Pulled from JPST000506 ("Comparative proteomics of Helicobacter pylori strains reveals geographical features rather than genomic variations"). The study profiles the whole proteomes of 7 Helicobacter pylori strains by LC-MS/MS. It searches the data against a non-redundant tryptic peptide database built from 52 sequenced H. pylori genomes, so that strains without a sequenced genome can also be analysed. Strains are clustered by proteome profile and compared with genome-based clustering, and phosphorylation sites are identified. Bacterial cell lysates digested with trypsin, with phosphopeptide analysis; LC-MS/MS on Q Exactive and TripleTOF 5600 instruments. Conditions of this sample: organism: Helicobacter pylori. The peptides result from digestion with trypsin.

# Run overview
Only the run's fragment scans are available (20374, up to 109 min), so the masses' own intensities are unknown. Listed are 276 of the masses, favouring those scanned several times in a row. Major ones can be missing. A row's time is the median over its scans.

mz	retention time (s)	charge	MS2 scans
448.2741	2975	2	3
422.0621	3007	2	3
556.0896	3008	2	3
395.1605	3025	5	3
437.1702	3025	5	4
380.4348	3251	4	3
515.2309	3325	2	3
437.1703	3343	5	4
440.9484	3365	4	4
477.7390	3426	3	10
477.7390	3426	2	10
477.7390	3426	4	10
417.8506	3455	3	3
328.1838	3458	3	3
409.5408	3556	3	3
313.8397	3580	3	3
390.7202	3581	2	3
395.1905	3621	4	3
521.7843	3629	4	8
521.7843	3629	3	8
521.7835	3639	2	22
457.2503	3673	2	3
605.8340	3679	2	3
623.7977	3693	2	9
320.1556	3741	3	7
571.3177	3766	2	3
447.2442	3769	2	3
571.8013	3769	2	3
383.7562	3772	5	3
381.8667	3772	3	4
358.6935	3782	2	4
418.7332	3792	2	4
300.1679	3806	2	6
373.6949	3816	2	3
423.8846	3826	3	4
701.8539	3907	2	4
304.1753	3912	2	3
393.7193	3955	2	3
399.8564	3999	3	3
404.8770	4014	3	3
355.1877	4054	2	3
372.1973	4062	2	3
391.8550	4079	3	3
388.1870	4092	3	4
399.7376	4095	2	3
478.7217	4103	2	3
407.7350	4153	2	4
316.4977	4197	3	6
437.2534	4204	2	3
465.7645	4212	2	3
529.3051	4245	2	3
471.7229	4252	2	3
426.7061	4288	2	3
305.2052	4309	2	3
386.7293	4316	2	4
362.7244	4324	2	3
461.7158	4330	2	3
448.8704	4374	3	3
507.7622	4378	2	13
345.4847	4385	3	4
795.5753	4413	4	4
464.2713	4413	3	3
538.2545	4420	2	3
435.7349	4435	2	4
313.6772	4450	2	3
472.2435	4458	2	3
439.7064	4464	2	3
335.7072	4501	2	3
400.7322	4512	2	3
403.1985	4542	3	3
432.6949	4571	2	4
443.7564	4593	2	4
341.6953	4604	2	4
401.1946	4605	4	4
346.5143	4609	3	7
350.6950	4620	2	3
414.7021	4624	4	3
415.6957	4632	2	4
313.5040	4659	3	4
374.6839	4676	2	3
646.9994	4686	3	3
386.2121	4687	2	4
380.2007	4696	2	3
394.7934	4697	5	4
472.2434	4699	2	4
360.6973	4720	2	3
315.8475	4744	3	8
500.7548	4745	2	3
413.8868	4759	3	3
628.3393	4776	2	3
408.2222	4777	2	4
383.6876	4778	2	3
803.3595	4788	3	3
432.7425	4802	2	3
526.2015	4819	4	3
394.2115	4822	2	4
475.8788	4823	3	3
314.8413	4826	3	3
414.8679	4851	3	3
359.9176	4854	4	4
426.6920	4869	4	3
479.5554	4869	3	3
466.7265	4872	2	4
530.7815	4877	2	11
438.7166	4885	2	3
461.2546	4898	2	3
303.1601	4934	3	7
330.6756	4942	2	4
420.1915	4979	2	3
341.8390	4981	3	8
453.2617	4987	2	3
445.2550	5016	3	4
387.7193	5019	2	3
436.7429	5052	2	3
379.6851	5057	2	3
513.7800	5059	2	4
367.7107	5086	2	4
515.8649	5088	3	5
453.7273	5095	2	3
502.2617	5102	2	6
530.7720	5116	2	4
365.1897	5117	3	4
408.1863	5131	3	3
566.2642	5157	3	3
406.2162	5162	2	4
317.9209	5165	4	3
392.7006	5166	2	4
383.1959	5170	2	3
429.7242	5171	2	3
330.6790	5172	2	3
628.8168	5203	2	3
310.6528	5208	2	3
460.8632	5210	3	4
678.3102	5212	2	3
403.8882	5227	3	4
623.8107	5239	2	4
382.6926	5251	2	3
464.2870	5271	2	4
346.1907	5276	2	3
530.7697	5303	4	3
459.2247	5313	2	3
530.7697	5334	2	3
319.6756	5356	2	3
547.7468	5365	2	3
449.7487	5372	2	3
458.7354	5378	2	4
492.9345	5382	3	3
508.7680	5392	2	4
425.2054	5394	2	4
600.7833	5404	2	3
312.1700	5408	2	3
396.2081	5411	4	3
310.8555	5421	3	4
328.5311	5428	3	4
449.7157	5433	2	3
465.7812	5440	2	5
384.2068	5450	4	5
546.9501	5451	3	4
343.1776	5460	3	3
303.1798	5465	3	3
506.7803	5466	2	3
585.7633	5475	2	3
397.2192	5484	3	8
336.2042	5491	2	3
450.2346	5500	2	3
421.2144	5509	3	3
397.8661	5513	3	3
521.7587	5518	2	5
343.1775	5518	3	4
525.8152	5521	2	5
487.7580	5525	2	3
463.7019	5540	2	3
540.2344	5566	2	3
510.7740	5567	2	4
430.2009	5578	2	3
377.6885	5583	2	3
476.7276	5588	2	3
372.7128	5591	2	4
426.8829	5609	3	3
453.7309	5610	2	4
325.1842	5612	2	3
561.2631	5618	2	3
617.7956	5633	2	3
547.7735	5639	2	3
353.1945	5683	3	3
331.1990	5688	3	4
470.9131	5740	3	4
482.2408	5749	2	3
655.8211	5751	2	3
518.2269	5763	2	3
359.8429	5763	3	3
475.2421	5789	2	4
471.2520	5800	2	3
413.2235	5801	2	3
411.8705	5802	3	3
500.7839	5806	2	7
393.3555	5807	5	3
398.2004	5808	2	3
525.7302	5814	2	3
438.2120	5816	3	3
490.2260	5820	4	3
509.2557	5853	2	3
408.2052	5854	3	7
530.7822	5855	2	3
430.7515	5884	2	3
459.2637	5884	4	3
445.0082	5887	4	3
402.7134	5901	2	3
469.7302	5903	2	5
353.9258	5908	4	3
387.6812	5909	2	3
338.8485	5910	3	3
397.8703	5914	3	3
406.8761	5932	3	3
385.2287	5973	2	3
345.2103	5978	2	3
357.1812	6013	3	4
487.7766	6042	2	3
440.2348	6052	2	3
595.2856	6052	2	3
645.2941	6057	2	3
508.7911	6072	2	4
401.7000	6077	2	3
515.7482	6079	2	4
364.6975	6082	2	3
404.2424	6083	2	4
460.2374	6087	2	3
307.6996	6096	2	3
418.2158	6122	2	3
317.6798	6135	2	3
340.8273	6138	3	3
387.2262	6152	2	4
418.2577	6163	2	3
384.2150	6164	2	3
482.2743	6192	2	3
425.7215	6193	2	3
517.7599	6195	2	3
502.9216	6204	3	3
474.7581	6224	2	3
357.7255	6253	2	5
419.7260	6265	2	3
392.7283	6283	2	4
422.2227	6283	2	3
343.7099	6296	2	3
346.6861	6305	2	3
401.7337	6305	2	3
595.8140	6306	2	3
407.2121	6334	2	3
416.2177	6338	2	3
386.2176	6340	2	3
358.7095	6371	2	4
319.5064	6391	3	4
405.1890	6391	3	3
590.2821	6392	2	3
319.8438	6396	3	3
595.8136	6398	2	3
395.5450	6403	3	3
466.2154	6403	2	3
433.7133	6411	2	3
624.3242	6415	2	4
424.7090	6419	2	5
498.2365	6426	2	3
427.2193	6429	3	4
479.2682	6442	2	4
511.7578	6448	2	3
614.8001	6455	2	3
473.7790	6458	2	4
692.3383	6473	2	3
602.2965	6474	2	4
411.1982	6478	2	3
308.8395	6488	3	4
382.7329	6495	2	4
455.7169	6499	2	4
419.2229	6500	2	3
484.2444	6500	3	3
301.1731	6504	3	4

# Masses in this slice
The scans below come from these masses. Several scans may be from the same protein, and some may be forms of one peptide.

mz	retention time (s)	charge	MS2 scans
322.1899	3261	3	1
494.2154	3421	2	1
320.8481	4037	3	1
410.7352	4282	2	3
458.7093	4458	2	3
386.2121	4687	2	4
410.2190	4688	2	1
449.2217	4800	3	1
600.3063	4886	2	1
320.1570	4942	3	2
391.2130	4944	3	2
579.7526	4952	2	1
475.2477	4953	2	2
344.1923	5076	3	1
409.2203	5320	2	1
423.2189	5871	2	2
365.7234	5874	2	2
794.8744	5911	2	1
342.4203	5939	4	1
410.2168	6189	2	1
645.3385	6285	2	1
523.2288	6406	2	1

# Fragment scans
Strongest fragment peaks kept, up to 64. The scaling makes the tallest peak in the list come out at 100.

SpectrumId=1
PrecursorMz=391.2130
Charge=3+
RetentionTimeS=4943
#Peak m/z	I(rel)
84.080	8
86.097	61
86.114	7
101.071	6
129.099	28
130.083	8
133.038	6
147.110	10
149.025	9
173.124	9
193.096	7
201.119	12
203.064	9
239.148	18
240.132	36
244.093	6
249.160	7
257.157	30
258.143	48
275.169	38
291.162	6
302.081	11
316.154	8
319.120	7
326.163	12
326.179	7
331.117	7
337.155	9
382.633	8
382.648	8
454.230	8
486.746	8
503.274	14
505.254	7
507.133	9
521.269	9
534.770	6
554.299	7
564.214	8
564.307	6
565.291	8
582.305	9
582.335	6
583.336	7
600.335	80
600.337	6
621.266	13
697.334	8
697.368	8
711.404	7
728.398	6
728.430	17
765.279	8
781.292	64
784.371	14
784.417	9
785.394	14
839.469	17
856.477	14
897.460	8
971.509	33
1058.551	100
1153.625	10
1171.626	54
Assignment: LSDQKPLDQK (confidence 50%); alternatively LSDQKPIDQK (confidence 50%)
Leucine and isoleucine cannot be told apart here.
From: Basal-body rod modification protein FlgD (BB468_05820, A0AB36S3J3)
Ions assigned under the best match:
1058.551	y9
600.335	y5
86.097	immonium L/I
1171.626	precursor
258.143	y2-NH3
275.169	y2
971.509	y8
257.157	y2-H2O
839.469	y7-NH3
728.430	y6
856.477	y7
503.274	y4
201.119	b2
147.110	y1
203.064	int SD
521.269	y9-NH3²⁺
173.124	a2
84.080	immonium K-NH3
897.460	b8
130.083	y1-NH3
316.154	b3
711.404	y6-NH3
554.299	b5-H2O
326.179	b6-H2O²⁺
582.335	y5-H2O
101.071	immonium Q

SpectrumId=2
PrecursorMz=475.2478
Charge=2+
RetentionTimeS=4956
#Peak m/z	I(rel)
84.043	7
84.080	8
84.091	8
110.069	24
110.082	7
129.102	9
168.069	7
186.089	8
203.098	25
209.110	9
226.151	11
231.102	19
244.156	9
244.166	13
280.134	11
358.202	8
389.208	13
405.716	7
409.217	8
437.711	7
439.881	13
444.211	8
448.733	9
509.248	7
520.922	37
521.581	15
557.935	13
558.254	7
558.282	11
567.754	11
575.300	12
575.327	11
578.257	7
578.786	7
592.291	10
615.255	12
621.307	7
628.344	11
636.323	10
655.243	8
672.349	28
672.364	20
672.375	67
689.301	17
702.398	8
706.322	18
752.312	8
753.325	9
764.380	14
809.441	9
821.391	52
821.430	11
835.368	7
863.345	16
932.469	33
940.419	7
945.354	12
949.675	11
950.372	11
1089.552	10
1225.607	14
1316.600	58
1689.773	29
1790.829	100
Assignment: KGQFMNPK (confidence 90%)
From: 2-dehydro-3-deoxyphosphooctonate aldolase (kdsA, P56060)
Ions assigned:
821.391	y7
706.322	b6
689.301	b6-NH3
764.380	y6
244.166	y2
636.323	y5
592.291	b5
129.102	y1-H2O
358.202	y3
84.080	immonium K-NH3
84.043	immonium Q-NH3

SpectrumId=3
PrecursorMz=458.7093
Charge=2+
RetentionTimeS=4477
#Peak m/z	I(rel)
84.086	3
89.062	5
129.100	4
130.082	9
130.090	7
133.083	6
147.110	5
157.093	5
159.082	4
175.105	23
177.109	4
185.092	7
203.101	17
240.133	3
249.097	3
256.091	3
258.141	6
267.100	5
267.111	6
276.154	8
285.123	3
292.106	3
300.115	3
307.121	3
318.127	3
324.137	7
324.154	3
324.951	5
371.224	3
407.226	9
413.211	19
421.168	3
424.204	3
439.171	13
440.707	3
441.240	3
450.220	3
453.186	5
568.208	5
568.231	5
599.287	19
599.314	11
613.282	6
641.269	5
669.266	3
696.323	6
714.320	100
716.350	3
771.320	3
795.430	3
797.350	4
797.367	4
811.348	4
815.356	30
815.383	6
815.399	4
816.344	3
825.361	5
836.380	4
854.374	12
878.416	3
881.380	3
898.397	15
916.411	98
Assignment: TTDWHEK (confidence 99%)
From: Cytochrome-c oxidase, cbb3-type subunit II (ccoO, A0A496JFL0)
Ions assigned:
714.320	y5
916.411	precursor
815.356	y6
175.105	a2
599.287	y4
413.211	y3
203.101	b2
439.171	int DWH
276.154	y2
185.092	b2-H2O
258.141	y2-H2O
568.208	int DWHE
147.110	y1
641.269	b5
453.186	int WHE
797.350	y6-H2O
129.100	y1-H2O
300.115	b3-H2O
318.127	b3

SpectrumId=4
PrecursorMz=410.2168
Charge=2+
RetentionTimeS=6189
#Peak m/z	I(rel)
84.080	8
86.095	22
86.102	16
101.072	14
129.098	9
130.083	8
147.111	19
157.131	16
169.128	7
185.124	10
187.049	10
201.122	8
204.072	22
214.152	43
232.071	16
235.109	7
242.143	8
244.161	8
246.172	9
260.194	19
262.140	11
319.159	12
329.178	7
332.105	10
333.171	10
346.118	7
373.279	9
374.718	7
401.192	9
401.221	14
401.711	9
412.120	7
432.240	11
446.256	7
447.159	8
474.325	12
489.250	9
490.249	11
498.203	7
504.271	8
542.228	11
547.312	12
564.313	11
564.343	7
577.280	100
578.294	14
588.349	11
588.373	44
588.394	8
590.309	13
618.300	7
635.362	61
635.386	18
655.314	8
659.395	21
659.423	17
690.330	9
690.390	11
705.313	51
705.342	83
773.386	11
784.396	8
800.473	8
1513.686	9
Assignment: C(+57.02)ANTLIK (confidence 90%)
From: 3'-5' exonuclease (C2842_07205, A0AAC8SBI1)
Ions assigned:
588.373	y5
86.095	immonium L/I
659.395	y6
260.194	y2
147.111	y1
232.071	b2
401.221	precursor-H2O²⁺
474.325	y4
542.228	b5-H2O
401.711	precursor-NH3²⁺
373.279	y3
130.083	y1-NH3
84.080	immonium K-NH3
447.159	b4
655.314	b6-H2O
346.118	b3

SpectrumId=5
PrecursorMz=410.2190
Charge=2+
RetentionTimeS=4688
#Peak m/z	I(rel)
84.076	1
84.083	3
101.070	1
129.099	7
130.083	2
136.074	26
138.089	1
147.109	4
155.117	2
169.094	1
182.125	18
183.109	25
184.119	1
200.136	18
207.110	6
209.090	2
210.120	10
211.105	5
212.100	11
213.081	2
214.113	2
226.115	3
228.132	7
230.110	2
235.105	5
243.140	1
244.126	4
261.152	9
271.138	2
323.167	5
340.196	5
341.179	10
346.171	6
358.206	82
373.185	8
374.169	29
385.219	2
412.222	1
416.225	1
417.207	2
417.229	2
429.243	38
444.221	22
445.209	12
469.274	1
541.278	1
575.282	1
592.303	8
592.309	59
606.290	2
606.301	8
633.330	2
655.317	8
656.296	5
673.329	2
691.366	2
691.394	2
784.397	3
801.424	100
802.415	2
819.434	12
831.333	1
Assignment: QVYAPNK (confidence 99%)
From: Hop family outer membrane protein HopE (hopE, A0A0L0Q522)
Ions assigned:
358.206	y3
592.309	y5
429.243	y4
374.169	b3-NH3
136.074	immonium Y
444.221	b4-H2O
200.136	a2
445.209	b4-NH3
819.434	precursor
212.100	int PN
210.120	b2-H2O
341.179	y3-NH3
261.152	y2
655.317	b6-H2O
373.185	b3-H2O
228.132	b2
207.110	int YA-CO
340.196	y3-H2O
656.296	b6-NH3
235.105	int YA
211.105	b2-NH3
147.109	y1
244.126	y2-NH3
130.083	y1-NH3
691.366	y6
673.329	b6
101.070	a1
575.282	y5-NH3
412.222	y4-NH3
541.278	b5-H2O

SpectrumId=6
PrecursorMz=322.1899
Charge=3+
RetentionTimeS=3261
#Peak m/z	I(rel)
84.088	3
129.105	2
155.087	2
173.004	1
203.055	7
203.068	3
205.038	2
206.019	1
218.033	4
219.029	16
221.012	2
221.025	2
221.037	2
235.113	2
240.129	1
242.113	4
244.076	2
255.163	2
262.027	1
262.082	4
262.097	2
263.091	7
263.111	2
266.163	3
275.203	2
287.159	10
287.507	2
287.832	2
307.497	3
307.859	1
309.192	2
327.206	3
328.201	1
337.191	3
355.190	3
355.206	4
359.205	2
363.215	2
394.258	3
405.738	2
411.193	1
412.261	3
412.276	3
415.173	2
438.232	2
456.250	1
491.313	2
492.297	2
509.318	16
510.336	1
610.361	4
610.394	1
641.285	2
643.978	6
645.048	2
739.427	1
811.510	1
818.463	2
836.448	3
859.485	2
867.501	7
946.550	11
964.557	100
Assignment: PGSITPHKK (confidence 99%)
From: Elongation factor Tu (tuf, P56003)
Ions assigned:
964.557	precursor
509.318	y4
867.501	y8
610.361	y5
242.113	b3
337.191	b4-H2O
412.261	y3
394.258	y3-H2O
438.232	b5-H2O
818.463	b8
255.163	y4²⁺
275.203	y2
492.297	y4-NH3
405.738	y7²⁺
456.250	b5

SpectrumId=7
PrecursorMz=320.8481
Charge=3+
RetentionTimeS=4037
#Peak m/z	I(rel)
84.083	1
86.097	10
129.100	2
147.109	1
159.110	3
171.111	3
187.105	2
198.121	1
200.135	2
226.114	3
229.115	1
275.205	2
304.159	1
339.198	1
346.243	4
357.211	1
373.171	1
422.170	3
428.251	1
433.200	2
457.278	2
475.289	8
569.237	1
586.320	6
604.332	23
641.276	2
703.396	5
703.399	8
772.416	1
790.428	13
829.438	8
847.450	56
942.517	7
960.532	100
Assignment: LGSVEEAKK (confidence 99%)
From: Cytochrome-c oxidase, cbb3-type subunit II (ccoO, A0A496JFL0)
Ions assigned:
960.532	precursor
847.450	y8
604.332	y5
790.428	y7
86.097	immonium L/I
703.399	y6
475.289	y4
829.438	y8-H2O
586.320	y5-H2O
346.243	y3
171.111	b2
129.100	y1-H2O
457.278	y4-H2O
275.205	y2
339.198	b4-H2O
772.416	y7-H2O
373.171	int GSVE
357.211	b4

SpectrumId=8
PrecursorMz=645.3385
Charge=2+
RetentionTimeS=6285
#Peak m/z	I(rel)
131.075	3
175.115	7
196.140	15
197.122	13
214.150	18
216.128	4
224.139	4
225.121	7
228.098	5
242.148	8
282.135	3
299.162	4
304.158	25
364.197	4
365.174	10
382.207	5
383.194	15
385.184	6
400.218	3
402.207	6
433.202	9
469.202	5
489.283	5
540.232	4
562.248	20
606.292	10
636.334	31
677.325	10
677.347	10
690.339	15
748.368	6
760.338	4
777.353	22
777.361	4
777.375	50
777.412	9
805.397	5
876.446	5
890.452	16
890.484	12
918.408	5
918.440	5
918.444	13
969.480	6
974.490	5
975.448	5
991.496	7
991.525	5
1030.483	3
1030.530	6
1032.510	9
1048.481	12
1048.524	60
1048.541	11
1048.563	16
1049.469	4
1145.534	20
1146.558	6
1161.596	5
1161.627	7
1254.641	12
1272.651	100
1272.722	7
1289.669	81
Assignment: QLGTISKEEER (confidence 99%)
From: Glutamine--fructose-6-phosphate aminotransferase [isomerizing] (glmS, Q9ZJ94)
Ions assigned:
1289.669	precursor
1048.524	y9
777.375	y6
636.334	precursor-H2O²⁺
304.158	y2
562.248	y4
214.150	a2
890.452	y7
383.194	b4-NH3
690.339	y5
433.202	y3
242.148	b2
175.115	y1
225.121	b2-NH3
991.496	y8
969.480	b9-NH3
1030.530	y9-H2O
974.490	y8-NH3
382.207	b4-H2O
1161.596	y10
224.139	b2-H2O
760.338	y6-NH3
400.218	b4

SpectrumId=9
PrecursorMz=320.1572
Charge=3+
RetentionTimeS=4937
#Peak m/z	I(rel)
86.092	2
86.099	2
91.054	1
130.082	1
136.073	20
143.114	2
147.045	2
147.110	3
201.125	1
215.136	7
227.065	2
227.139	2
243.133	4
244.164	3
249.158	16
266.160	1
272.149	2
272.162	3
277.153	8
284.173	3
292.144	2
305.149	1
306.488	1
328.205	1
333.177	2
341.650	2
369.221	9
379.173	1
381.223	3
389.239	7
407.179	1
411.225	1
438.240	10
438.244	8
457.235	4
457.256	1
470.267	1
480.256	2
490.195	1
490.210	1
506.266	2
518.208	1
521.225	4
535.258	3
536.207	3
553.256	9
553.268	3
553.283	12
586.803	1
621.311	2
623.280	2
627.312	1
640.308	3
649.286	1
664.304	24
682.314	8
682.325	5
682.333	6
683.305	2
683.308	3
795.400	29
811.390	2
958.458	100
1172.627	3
Assignment: YLEDGPHK (confidence 99%)
From: Lon protease (lon, A0A6F8EKQ1)
Ions assigned:
958.458	precursor
795.400	y7
664.304	y6-H2O
136.073	immonium Y
249.158	a2
277.153	b2
438.244	y4
682.314	y6
521.225	b4
147.110	y1
553.268	y5
381.223	y3
284.173	y2
535.258	y5-H2O
86.099	immonium L/I
266.160	y2-H2O

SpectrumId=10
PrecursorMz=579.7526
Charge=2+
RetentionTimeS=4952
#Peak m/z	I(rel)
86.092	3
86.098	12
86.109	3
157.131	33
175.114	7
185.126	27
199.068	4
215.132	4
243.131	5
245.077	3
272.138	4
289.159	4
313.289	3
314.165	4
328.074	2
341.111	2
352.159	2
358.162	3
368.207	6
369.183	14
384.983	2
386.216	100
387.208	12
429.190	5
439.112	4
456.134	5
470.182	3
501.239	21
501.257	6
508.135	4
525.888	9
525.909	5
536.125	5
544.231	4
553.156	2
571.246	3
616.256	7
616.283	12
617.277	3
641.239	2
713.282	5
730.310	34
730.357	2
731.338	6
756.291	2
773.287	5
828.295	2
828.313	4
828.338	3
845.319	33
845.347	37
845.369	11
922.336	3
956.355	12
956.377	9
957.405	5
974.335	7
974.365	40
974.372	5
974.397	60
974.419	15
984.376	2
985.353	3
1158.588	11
Assignment: ALEDNDDPNR (confidence 99%)
From: Lon protease (lon, A0A6F8EKQ1)
Ions assigned:
386.216	y3
845.347	y7
730.310	y6
157.131	a2
185.126	b2
501.239	y4
369.183	y3-NH3
86.098	immonium L/I
956.377	y8-H2O
616.256	y5
974.372	y8
713.282	y6-NH3
429.190	b4
773.287	b7
243.131	int LE
289.159	y2
314.165	b3
272.138	y2-NH3
544.231	y9²⁺
828.313	y7-NH3
571.246	precursor-NH3²⁺
984.376	b9
641.239	b6-NH3

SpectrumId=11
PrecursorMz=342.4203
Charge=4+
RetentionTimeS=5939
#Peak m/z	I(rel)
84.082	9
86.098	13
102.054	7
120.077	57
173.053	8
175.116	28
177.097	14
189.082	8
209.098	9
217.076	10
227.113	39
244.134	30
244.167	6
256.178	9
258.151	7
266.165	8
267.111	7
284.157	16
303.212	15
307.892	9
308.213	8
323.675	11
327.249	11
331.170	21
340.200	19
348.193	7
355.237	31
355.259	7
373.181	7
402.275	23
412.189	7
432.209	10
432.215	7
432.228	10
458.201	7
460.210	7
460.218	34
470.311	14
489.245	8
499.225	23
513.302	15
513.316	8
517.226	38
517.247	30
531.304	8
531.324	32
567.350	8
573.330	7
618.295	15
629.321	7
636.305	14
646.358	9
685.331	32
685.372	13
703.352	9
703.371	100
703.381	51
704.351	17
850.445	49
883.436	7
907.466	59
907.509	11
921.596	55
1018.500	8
Assignment: SRSEGFGDEVKR (confidence 99%)
From: Glutamyl-tRNA(Gln) amidotransferase subunit A (gatA, P56114)
Ions assigned:
703.371	y6
907.466	y8
850.445	y7
227.113	b2-NH3
460.218	b4
531.324	y4
175.116	y1
402.275	y3
499.225	b5-H2O
331.170	b3
284.157	y7³⁺
303.212	y2
685.372	y6-H2O
323.675	y5²⁺
646.358	y5
84.082	immonium K-NH3
266.165	y4²⁺
173.053	int GD
513.316	y4-H2O
1018.500	y9-H2O
432.215	a4
102.054	immonium E
373.181	int RSE
629.321	y5-NH3

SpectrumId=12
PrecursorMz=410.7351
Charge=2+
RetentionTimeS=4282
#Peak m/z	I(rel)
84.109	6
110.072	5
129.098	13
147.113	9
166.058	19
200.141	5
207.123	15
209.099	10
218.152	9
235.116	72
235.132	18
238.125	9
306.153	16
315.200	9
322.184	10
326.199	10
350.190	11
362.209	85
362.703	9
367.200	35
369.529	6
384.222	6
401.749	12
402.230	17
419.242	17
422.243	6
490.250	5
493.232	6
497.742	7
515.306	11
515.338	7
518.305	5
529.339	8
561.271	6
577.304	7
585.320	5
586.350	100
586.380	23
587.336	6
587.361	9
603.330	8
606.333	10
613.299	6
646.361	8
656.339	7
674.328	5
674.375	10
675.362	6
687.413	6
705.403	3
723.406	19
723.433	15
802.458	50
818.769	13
Assignment: PHALPSAK (confidence 98%)
From: Aminopeptidase P family protein (HG562_02295, A0AAE7P767)
Ions assigned:
586.350	y6
362.209	y7²⁺
235.116	b2
723.406	y7
402.230	y4
419.242	b4
306.153	b3
207.123	a2
515.306	y5
322.184	int HAL
674.375	b7
218.152	y2
147.113	y1
603.330	b6
646.361	a7
656.339	b7-H2O
384.222	y4-H2O
585.320	b6-H2O
110.072	immonium H
705.403	y7-H2O

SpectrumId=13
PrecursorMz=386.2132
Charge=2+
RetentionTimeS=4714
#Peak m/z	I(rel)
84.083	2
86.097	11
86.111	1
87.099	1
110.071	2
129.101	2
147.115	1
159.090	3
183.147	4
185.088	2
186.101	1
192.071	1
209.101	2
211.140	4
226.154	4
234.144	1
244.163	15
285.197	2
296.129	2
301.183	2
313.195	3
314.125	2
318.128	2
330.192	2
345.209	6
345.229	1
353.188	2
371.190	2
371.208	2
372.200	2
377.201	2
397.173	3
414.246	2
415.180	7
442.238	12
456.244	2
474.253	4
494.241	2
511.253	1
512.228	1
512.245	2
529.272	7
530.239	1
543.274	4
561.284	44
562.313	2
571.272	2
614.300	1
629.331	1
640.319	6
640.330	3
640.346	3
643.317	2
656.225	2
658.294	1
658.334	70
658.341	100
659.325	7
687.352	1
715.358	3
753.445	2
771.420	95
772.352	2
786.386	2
Assignment: IPSETPK (confidence 99%)
From: Lon protease (lon, A0A6F8EKQ1)
Ions assigned:
658.341	y6
771.420	precursor
561.284	y5
244.163	y2
86.097	immonium L/I
415.180	int PSET
345.209	y3
211.140	b2
543.274	y5-H2O
226.154	y2-H2O
474.253	y4
183.147	a2
640.330	y6-H2O
129.101	y1-H2O
318.128	int SET
456.244	y4-H2O
377.201	precursor-H2O²⁺
87.099	immonium L/I+i
147.115	y1

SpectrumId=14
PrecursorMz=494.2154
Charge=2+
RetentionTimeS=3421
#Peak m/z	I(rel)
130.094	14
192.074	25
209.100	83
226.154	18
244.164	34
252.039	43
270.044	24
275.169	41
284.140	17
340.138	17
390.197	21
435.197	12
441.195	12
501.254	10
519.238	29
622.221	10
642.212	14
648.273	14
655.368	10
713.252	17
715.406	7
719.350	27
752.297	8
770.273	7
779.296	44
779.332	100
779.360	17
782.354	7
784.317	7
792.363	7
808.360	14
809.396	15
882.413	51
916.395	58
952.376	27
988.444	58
Assignment: AHMEEDAGK (confidence 90%)
From: Aspartyl/glutamyl-tRNA(Asn/Gln) amidotransferase subunit B (gatB, O25372)
Ions assigned:
779.332	y7
209.100	b2
916.395	y8
275.169	y3
519.238	y5
390.197	y4
340.138	b3
713.252	b6
648.273	y6

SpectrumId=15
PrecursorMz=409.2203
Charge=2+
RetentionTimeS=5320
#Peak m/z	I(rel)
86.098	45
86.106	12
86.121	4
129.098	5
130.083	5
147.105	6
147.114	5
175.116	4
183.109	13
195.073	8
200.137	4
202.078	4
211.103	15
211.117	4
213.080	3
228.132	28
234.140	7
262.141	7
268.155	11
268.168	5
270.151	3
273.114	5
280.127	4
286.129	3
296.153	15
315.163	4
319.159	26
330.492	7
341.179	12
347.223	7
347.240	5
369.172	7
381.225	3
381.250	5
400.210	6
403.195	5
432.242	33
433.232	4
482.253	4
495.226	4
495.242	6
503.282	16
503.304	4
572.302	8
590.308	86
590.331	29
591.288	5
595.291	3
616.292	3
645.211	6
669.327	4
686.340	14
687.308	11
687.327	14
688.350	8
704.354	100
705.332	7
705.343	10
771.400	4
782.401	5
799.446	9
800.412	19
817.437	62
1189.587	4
Assignment: LNSALGDK (confidence 99%)
From: Aminopeptidase P family protein (HG562_02295, A0AAE7P767)
Ions assigned:
704.354	y7
590.308	y6
817.437	precursor
86.098	immonium L/I
432.242	y4
228.132	b2
319.159	y3
503.282	y5
211.103	b2-NH3
687.327	y7-NH3
686.340	y7-H2O
572.302	y6-H2O
262.141	y2
369.172	b4-NH3
400.210	precursor-H2O²⁺
130.083	y1-NH3
147.114	y1
482.253	b5-NH3
315.163	b3
200.137	a2

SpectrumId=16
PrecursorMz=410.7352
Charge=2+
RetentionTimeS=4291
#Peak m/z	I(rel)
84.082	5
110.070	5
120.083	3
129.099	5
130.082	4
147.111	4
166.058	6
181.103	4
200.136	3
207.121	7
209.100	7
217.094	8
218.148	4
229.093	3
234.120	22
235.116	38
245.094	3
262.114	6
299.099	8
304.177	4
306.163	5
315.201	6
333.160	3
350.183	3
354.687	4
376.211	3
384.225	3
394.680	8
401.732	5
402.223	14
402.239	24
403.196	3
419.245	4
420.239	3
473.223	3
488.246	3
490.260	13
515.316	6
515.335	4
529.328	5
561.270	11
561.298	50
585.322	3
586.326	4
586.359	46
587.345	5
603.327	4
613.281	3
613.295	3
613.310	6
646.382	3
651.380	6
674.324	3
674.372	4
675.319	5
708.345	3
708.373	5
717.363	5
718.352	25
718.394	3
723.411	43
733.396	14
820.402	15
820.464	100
Same precursor as scan 12 and at about the same time. Shared peaks include that scan's b6, b7, y1, y2, y4, y5, y6 and y7.
Assignment: PHALPSAK (confidence 98%)
From: Aminopeptidase P family protein (HG562_02295, A0AAE7P767)
Ions assigned:
820.464	precursor
586.359	y6
723.411	y7
235.116	b2
402.239	y4
402.223	precursor-NH3²⁺
207.121	a2
515.316	y5
401.732	precursor-H2O²⁺
84.082	immonium K-NH3
110.070	immonium H
147.111	y1
419.245	b4
603.327	b6
218.148	y2
674.372	b7
585.322	b6-H2O
384.225	y4-H2O

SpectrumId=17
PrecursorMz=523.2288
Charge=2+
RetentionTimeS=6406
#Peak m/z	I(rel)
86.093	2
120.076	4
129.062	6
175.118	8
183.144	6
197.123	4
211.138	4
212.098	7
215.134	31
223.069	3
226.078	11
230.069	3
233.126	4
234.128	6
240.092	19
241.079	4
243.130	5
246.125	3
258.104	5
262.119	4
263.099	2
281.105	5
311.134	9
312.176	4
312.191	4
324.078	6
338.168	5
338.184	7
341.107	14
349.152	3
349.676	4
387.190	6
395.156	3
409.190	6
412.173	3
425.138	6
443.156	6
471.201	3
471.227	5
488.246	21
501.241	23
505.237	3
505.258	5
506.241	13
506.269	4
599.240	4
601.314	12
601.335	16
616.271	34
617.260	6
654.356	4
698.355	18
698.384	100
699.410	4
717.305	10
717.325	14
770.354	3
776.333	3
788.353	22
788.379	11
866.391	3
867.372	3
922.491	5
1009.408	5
Assignment: EQATN(+0.98)YYR (confidence 99%)
From: DUF4006 family protein (EC574_03585, A0A438ZKM8)
Ions assigned:
616.271	y4
501.241	y3
788.353	y6
240.092	b2-H2O
717.325	y5
311.134	b3-H2O
175.118	y1
338.184	y2
258.104	b2
599.240	y4-NH3
241.079	b2-NH3
412.173	b4-H2O
770.354	y6-H2O

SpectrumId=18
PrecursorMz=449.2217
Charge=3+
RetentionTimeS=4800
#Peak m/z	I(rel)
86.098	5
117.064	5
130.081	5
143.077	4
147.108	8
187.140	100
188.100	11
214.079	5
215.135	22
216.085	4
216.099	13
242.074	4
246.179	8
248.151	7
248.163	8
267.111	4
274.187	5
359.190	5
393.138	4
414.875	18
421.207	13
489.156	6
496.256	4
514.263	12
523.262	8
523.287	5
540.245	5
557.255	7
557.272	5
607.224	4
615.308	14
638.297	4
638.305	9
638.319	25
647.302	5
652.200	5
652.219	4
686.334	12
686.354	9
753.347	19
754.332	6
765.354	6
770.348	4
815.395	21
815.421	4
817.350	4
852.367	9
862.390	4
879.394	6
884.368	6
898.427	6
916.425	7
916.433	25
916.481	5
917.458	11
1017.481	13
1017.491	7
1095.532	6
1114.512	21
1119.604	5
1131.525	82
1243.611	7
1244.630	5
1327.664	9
Assignment: TINTTEATHETK (confidence 99%)
From: CagZeta protein (cagZeta, E0WJ53)
Ions assigned:
1131.525	y10
916.433	y8
215.135	b2
815.395	y7
1114.512	y10-NH3
615.308	y5
1017.481	y9
514.263	y4
686.354	y6
248.163	y2
557.255	y10-H2O²⁺
898.427	y8-H2O
1244.630	y11
86.098	immonium L/I
359.190	y3-H2O
496.256	y4-H2O

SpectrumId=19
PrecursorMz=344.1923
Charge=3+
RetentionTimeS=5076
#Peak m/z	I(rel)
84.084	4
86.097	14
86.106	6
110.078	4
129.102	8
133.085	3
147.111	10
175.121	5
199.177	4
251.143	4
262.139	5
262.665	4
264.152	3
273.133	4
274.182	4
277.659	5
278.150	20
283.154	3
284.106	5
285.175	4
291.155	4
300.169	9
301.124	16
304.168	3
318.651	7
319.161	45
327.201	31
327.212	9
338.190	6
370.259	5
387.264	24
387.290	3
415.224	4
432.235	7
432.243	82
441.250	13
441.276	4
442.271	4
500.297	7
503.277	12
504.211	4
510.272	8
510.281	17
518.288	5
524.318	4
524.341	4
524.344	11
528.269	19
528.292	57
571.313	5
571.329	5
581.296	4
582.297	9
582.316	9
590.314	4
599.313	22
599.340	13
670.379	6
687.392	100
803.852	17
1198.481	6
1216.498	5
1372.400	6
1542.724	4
Compared with scan 15, this peptide measures about 213.13 Da heavier. The peaks in common include that scan's y1, y2, y3, y4, y5 and y6. Shifted by that mass: scan 15's b2 to 441.250 (b3 here), b3 to 528.292 (b4 here).
Assignment: (+57.02)-RLNSALGDK (confidence 75%)
From: Aminopeptidase P family protein (HG562_02295, A0AAE7P767), if the peptide is right
Ions assigned:
432.243	y4
528.292	b4
319.161	y3
510.281	b4-H2O
86.097	immonium L/I
441.250	b3
503.277	y5
147.111	y1
327.212	b2
300.169	b5²⁺
582.297	b5-NH3
129.102	y1-H2O
338.190	precursor-H2O³⁺
262.139	y2
415.224	y4-NH3
590.314	y6

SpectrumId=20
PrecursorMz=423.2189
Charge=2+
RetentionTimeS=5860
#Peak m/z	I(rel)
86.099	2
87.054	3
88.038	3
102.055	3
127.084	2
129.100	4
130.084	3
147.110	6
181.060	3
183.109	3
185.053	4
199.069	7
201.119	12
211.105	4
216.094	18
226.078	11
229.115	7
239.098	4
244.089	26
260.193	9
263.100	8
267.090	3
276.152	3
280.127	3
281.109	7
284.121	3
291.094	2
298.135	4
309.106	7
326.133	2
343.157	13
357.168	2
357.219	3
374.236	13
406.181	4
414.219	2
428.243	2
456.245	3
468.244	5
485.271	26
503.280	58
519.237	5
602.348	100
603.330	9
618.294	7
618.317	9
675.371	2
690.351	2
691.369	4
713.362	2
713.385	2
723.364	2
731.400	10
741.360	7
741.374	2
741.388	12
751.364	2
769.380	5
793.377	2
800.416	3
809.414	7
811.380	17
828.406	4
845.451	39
Assignment: NEVENLK (confidence 99%)
From: Probable transcriptional regulatory protein HP_0162 (HP_0162, O24970)
Ions assigned:
602.348	y5
503.280	y4
244.089	b2
485.271	y4-H2O
216.094	a2
343.157	b3
374.236	y3
201.119	int EV-CO
226.078	b2-H2O
731.400	y6
260.193	y2
229.115	int EV
147.110	y1
129.100	y1-H2O
211.105	int EV-H2O
130.084	y1-NH3
357.219	y3-NH3
87.054	a1
102.055	immonium E
326.133	b3-NH3
414.219	precursor-H2O²⁺
713.385	y6-H2O
86.099	immonium L/I

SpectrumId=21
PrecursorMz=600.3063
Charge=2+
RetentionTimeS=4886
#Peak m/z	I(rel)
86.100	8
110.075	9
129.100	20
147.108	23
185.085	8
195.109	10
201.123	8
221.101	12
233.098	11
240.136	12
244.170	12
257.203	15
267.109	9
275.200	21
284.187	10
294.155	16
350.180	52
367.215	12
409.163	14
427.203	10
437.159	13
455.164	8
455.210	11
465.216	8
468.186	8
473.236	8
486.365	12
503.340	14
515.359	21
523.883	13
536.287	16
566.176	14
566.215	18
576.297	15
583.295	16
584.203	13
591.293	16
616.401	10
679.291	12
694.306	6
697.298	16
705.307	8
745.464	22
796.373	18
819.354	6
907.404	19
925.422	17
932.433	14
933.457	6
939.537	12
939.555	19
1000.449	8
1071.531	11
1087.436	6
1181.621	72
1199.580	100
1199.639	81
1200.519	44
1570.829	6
Assignment: EMGHEIVEKK (confidence 80%)
From: Glutamyl-tRNA(Gln) amidotransferase subunit A (gatA, P56114), if the peptide is right
Ions assigned:
907.404	b8-H2O
796.373	b7
925.422	b8
697.298	b6
591.293	precursor-H2O²⁺
437.159	b4-H2O
584.203	b5
679.291	b6-H2O
939.537	y8
233.098	a2
616.401	y5
455.164	b4

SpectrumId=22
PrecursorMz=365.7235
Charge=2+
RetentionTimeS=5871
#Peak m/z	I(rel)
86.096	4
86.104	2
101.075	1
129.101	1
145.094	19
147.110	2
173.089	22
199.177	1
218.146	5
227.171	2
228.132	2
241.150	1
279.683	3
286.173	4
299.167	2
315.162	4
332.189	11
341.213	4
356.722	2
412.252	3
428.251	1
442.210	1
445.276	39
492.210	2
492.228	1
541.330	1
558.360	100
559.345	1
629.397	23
Assignment: TAILNAK (confidence 99%)
From: Probable transcriptional regulatory protein HP_0162 (HP_0162, O24970) (or a close relative)
Ions assigned:
558.360	y5
445.276	y4
629.397	y6
173.089	b2
145.094	a2
332.189	y3
218.146	y2
286.173	b3
86.096	immonium L/I
341.213	int ILN
315.162	y3-NH3
279.683	y5²⁺
412.252	int AILN
228.132	int LN
227.171	int IL
356.722	precursor-H2O²⁺
299.167	int LNA
147.110	y1
541.330	y5-NH3
129.101	y1-H2O
428.251	y4-NH3
199.177	int IL-CO

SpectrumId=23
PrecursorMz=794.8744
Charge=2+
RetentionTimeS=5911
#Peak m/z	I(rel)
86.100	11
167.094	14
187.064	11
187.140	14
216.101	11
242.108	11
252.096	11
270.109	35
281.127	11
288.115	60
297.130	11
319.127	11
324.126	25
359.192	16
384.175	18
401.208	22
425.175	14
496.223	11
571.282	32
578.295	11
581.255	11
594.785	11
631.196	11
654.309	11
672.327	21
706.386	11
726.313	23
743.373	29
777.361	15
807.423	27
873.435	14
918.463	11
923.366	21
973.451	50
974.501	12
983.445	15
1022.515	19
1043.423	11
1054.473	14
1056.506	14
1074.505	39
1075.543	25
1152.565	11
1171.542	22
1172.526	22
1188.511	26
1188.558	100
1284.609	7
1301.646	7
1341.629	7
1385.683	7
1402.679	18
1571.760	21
Assignment: ADTINTTEATH(+57.02)ETK (confidence 70%)
From: CagZeta protein (cagZeta, E0WJ53), if the peptide is right
Ions assigned:
1188.558	y10
288.115	b3
973.451	y8
1074.505	y9
270.109	b3-H2O
571.282	y4
743.373	y6
401.208	b4
1171.542	y10-NH3
672.327	y5
1402.679	y12
359.192	y3-H2O
425.175	int TH(+57.02)E
1056.506	y9-H2O
594.785	y10²⁺
654.309	y5-H2O
1284.609	y11-NH3
1301.646	y11

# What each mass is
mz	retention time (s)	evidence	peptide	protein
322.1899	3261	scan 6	PGSITPHKK	tuf
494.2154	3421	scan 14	AHMEEDAGK	gatB
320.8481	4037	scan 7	LGSVEEAKK	ccoO
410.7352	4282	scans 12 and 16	PHALPSAK	Aminopeptidase P family protein (A0AAE7P767)
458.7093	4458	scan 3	TTDWHEK	ccoO
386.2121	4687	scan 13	IPSETPK	lon
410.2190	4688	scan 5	QVYAPNK	hopE
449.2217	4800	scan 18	TINTTEATHETK	cagZeta
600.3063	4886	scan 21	EMGHEIVEKK (uncertain)	gatA, if the peptide is right
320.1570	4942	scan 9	YLEDGPHK	lon
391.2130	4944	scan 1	LSDQKPLDQK (I or L uncertain)	Basal-body rod modification protein FlgD (A0AB36S3J3)
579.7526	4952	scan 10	ALEDNDDPNR	lon
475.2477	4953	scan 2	KGQFMNPK	kdsA
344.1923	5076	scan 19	(+57.02)-RLNSALGDK (uncertain)	Aminopeptidase P family protein (A0AAE7P767), if the peptide is right
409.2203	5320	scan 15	LNSALGDK	Aminopeptidase P family protein (A0AAE7P767)
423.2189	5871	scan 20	NEVENLK	HP_0162
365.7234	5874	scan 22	TAILNAK	HP_0162 (or a close relative)
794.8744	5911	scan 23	ADTINTTEATH(+57.02)ETK (uncertain)	cagZeta, if the peptide is right
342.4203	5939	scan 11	SRSEGFGDEVKR	gatA
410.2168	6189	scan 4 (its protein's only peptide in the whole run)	C(+57.02)ANTLIK	3'-5' exonuclease (A0AAC8SBI1) (rests on one peptide)
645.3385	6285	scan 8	QLGTISKEEER	glmS
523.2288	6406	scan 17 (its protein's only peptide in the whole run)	EQATN(+0.98)YYR	DUF4006 family protein (A0A438ZKM8) (rests on one peptide)

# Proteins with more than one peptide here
- Scans 3 and 7: 2 peptides of Cytochrome-c oxidase, cbb3-type subunit II (ccoO, A0A496JFL0). These scans cover residues 113-119 and 172-180 of its 232 residues.
- Scans 9, 10 and 13: 3 peptides of Lon protease (lon, A0A6F8EKQ1). These scans cover residues 153-162, 571-578 and 700-706 of its 834 residues.
- Scans 12, 15 and 16: 2 peptides of Aminopeptidase P family protein (HG562_02295, A0AAE7P767). These scans cover residues 100-107 and 196-203 of its 357 residues. Scan 19 may belong here too.
- Scans 20 and 22: 2 peptides of Probable transcriptional regulatory protein HP_0162 (HP_0162, O24970). These scans cover residues 49-55 and 142-148 of its 240 residues. 1 of the peptides could also come from a close relative.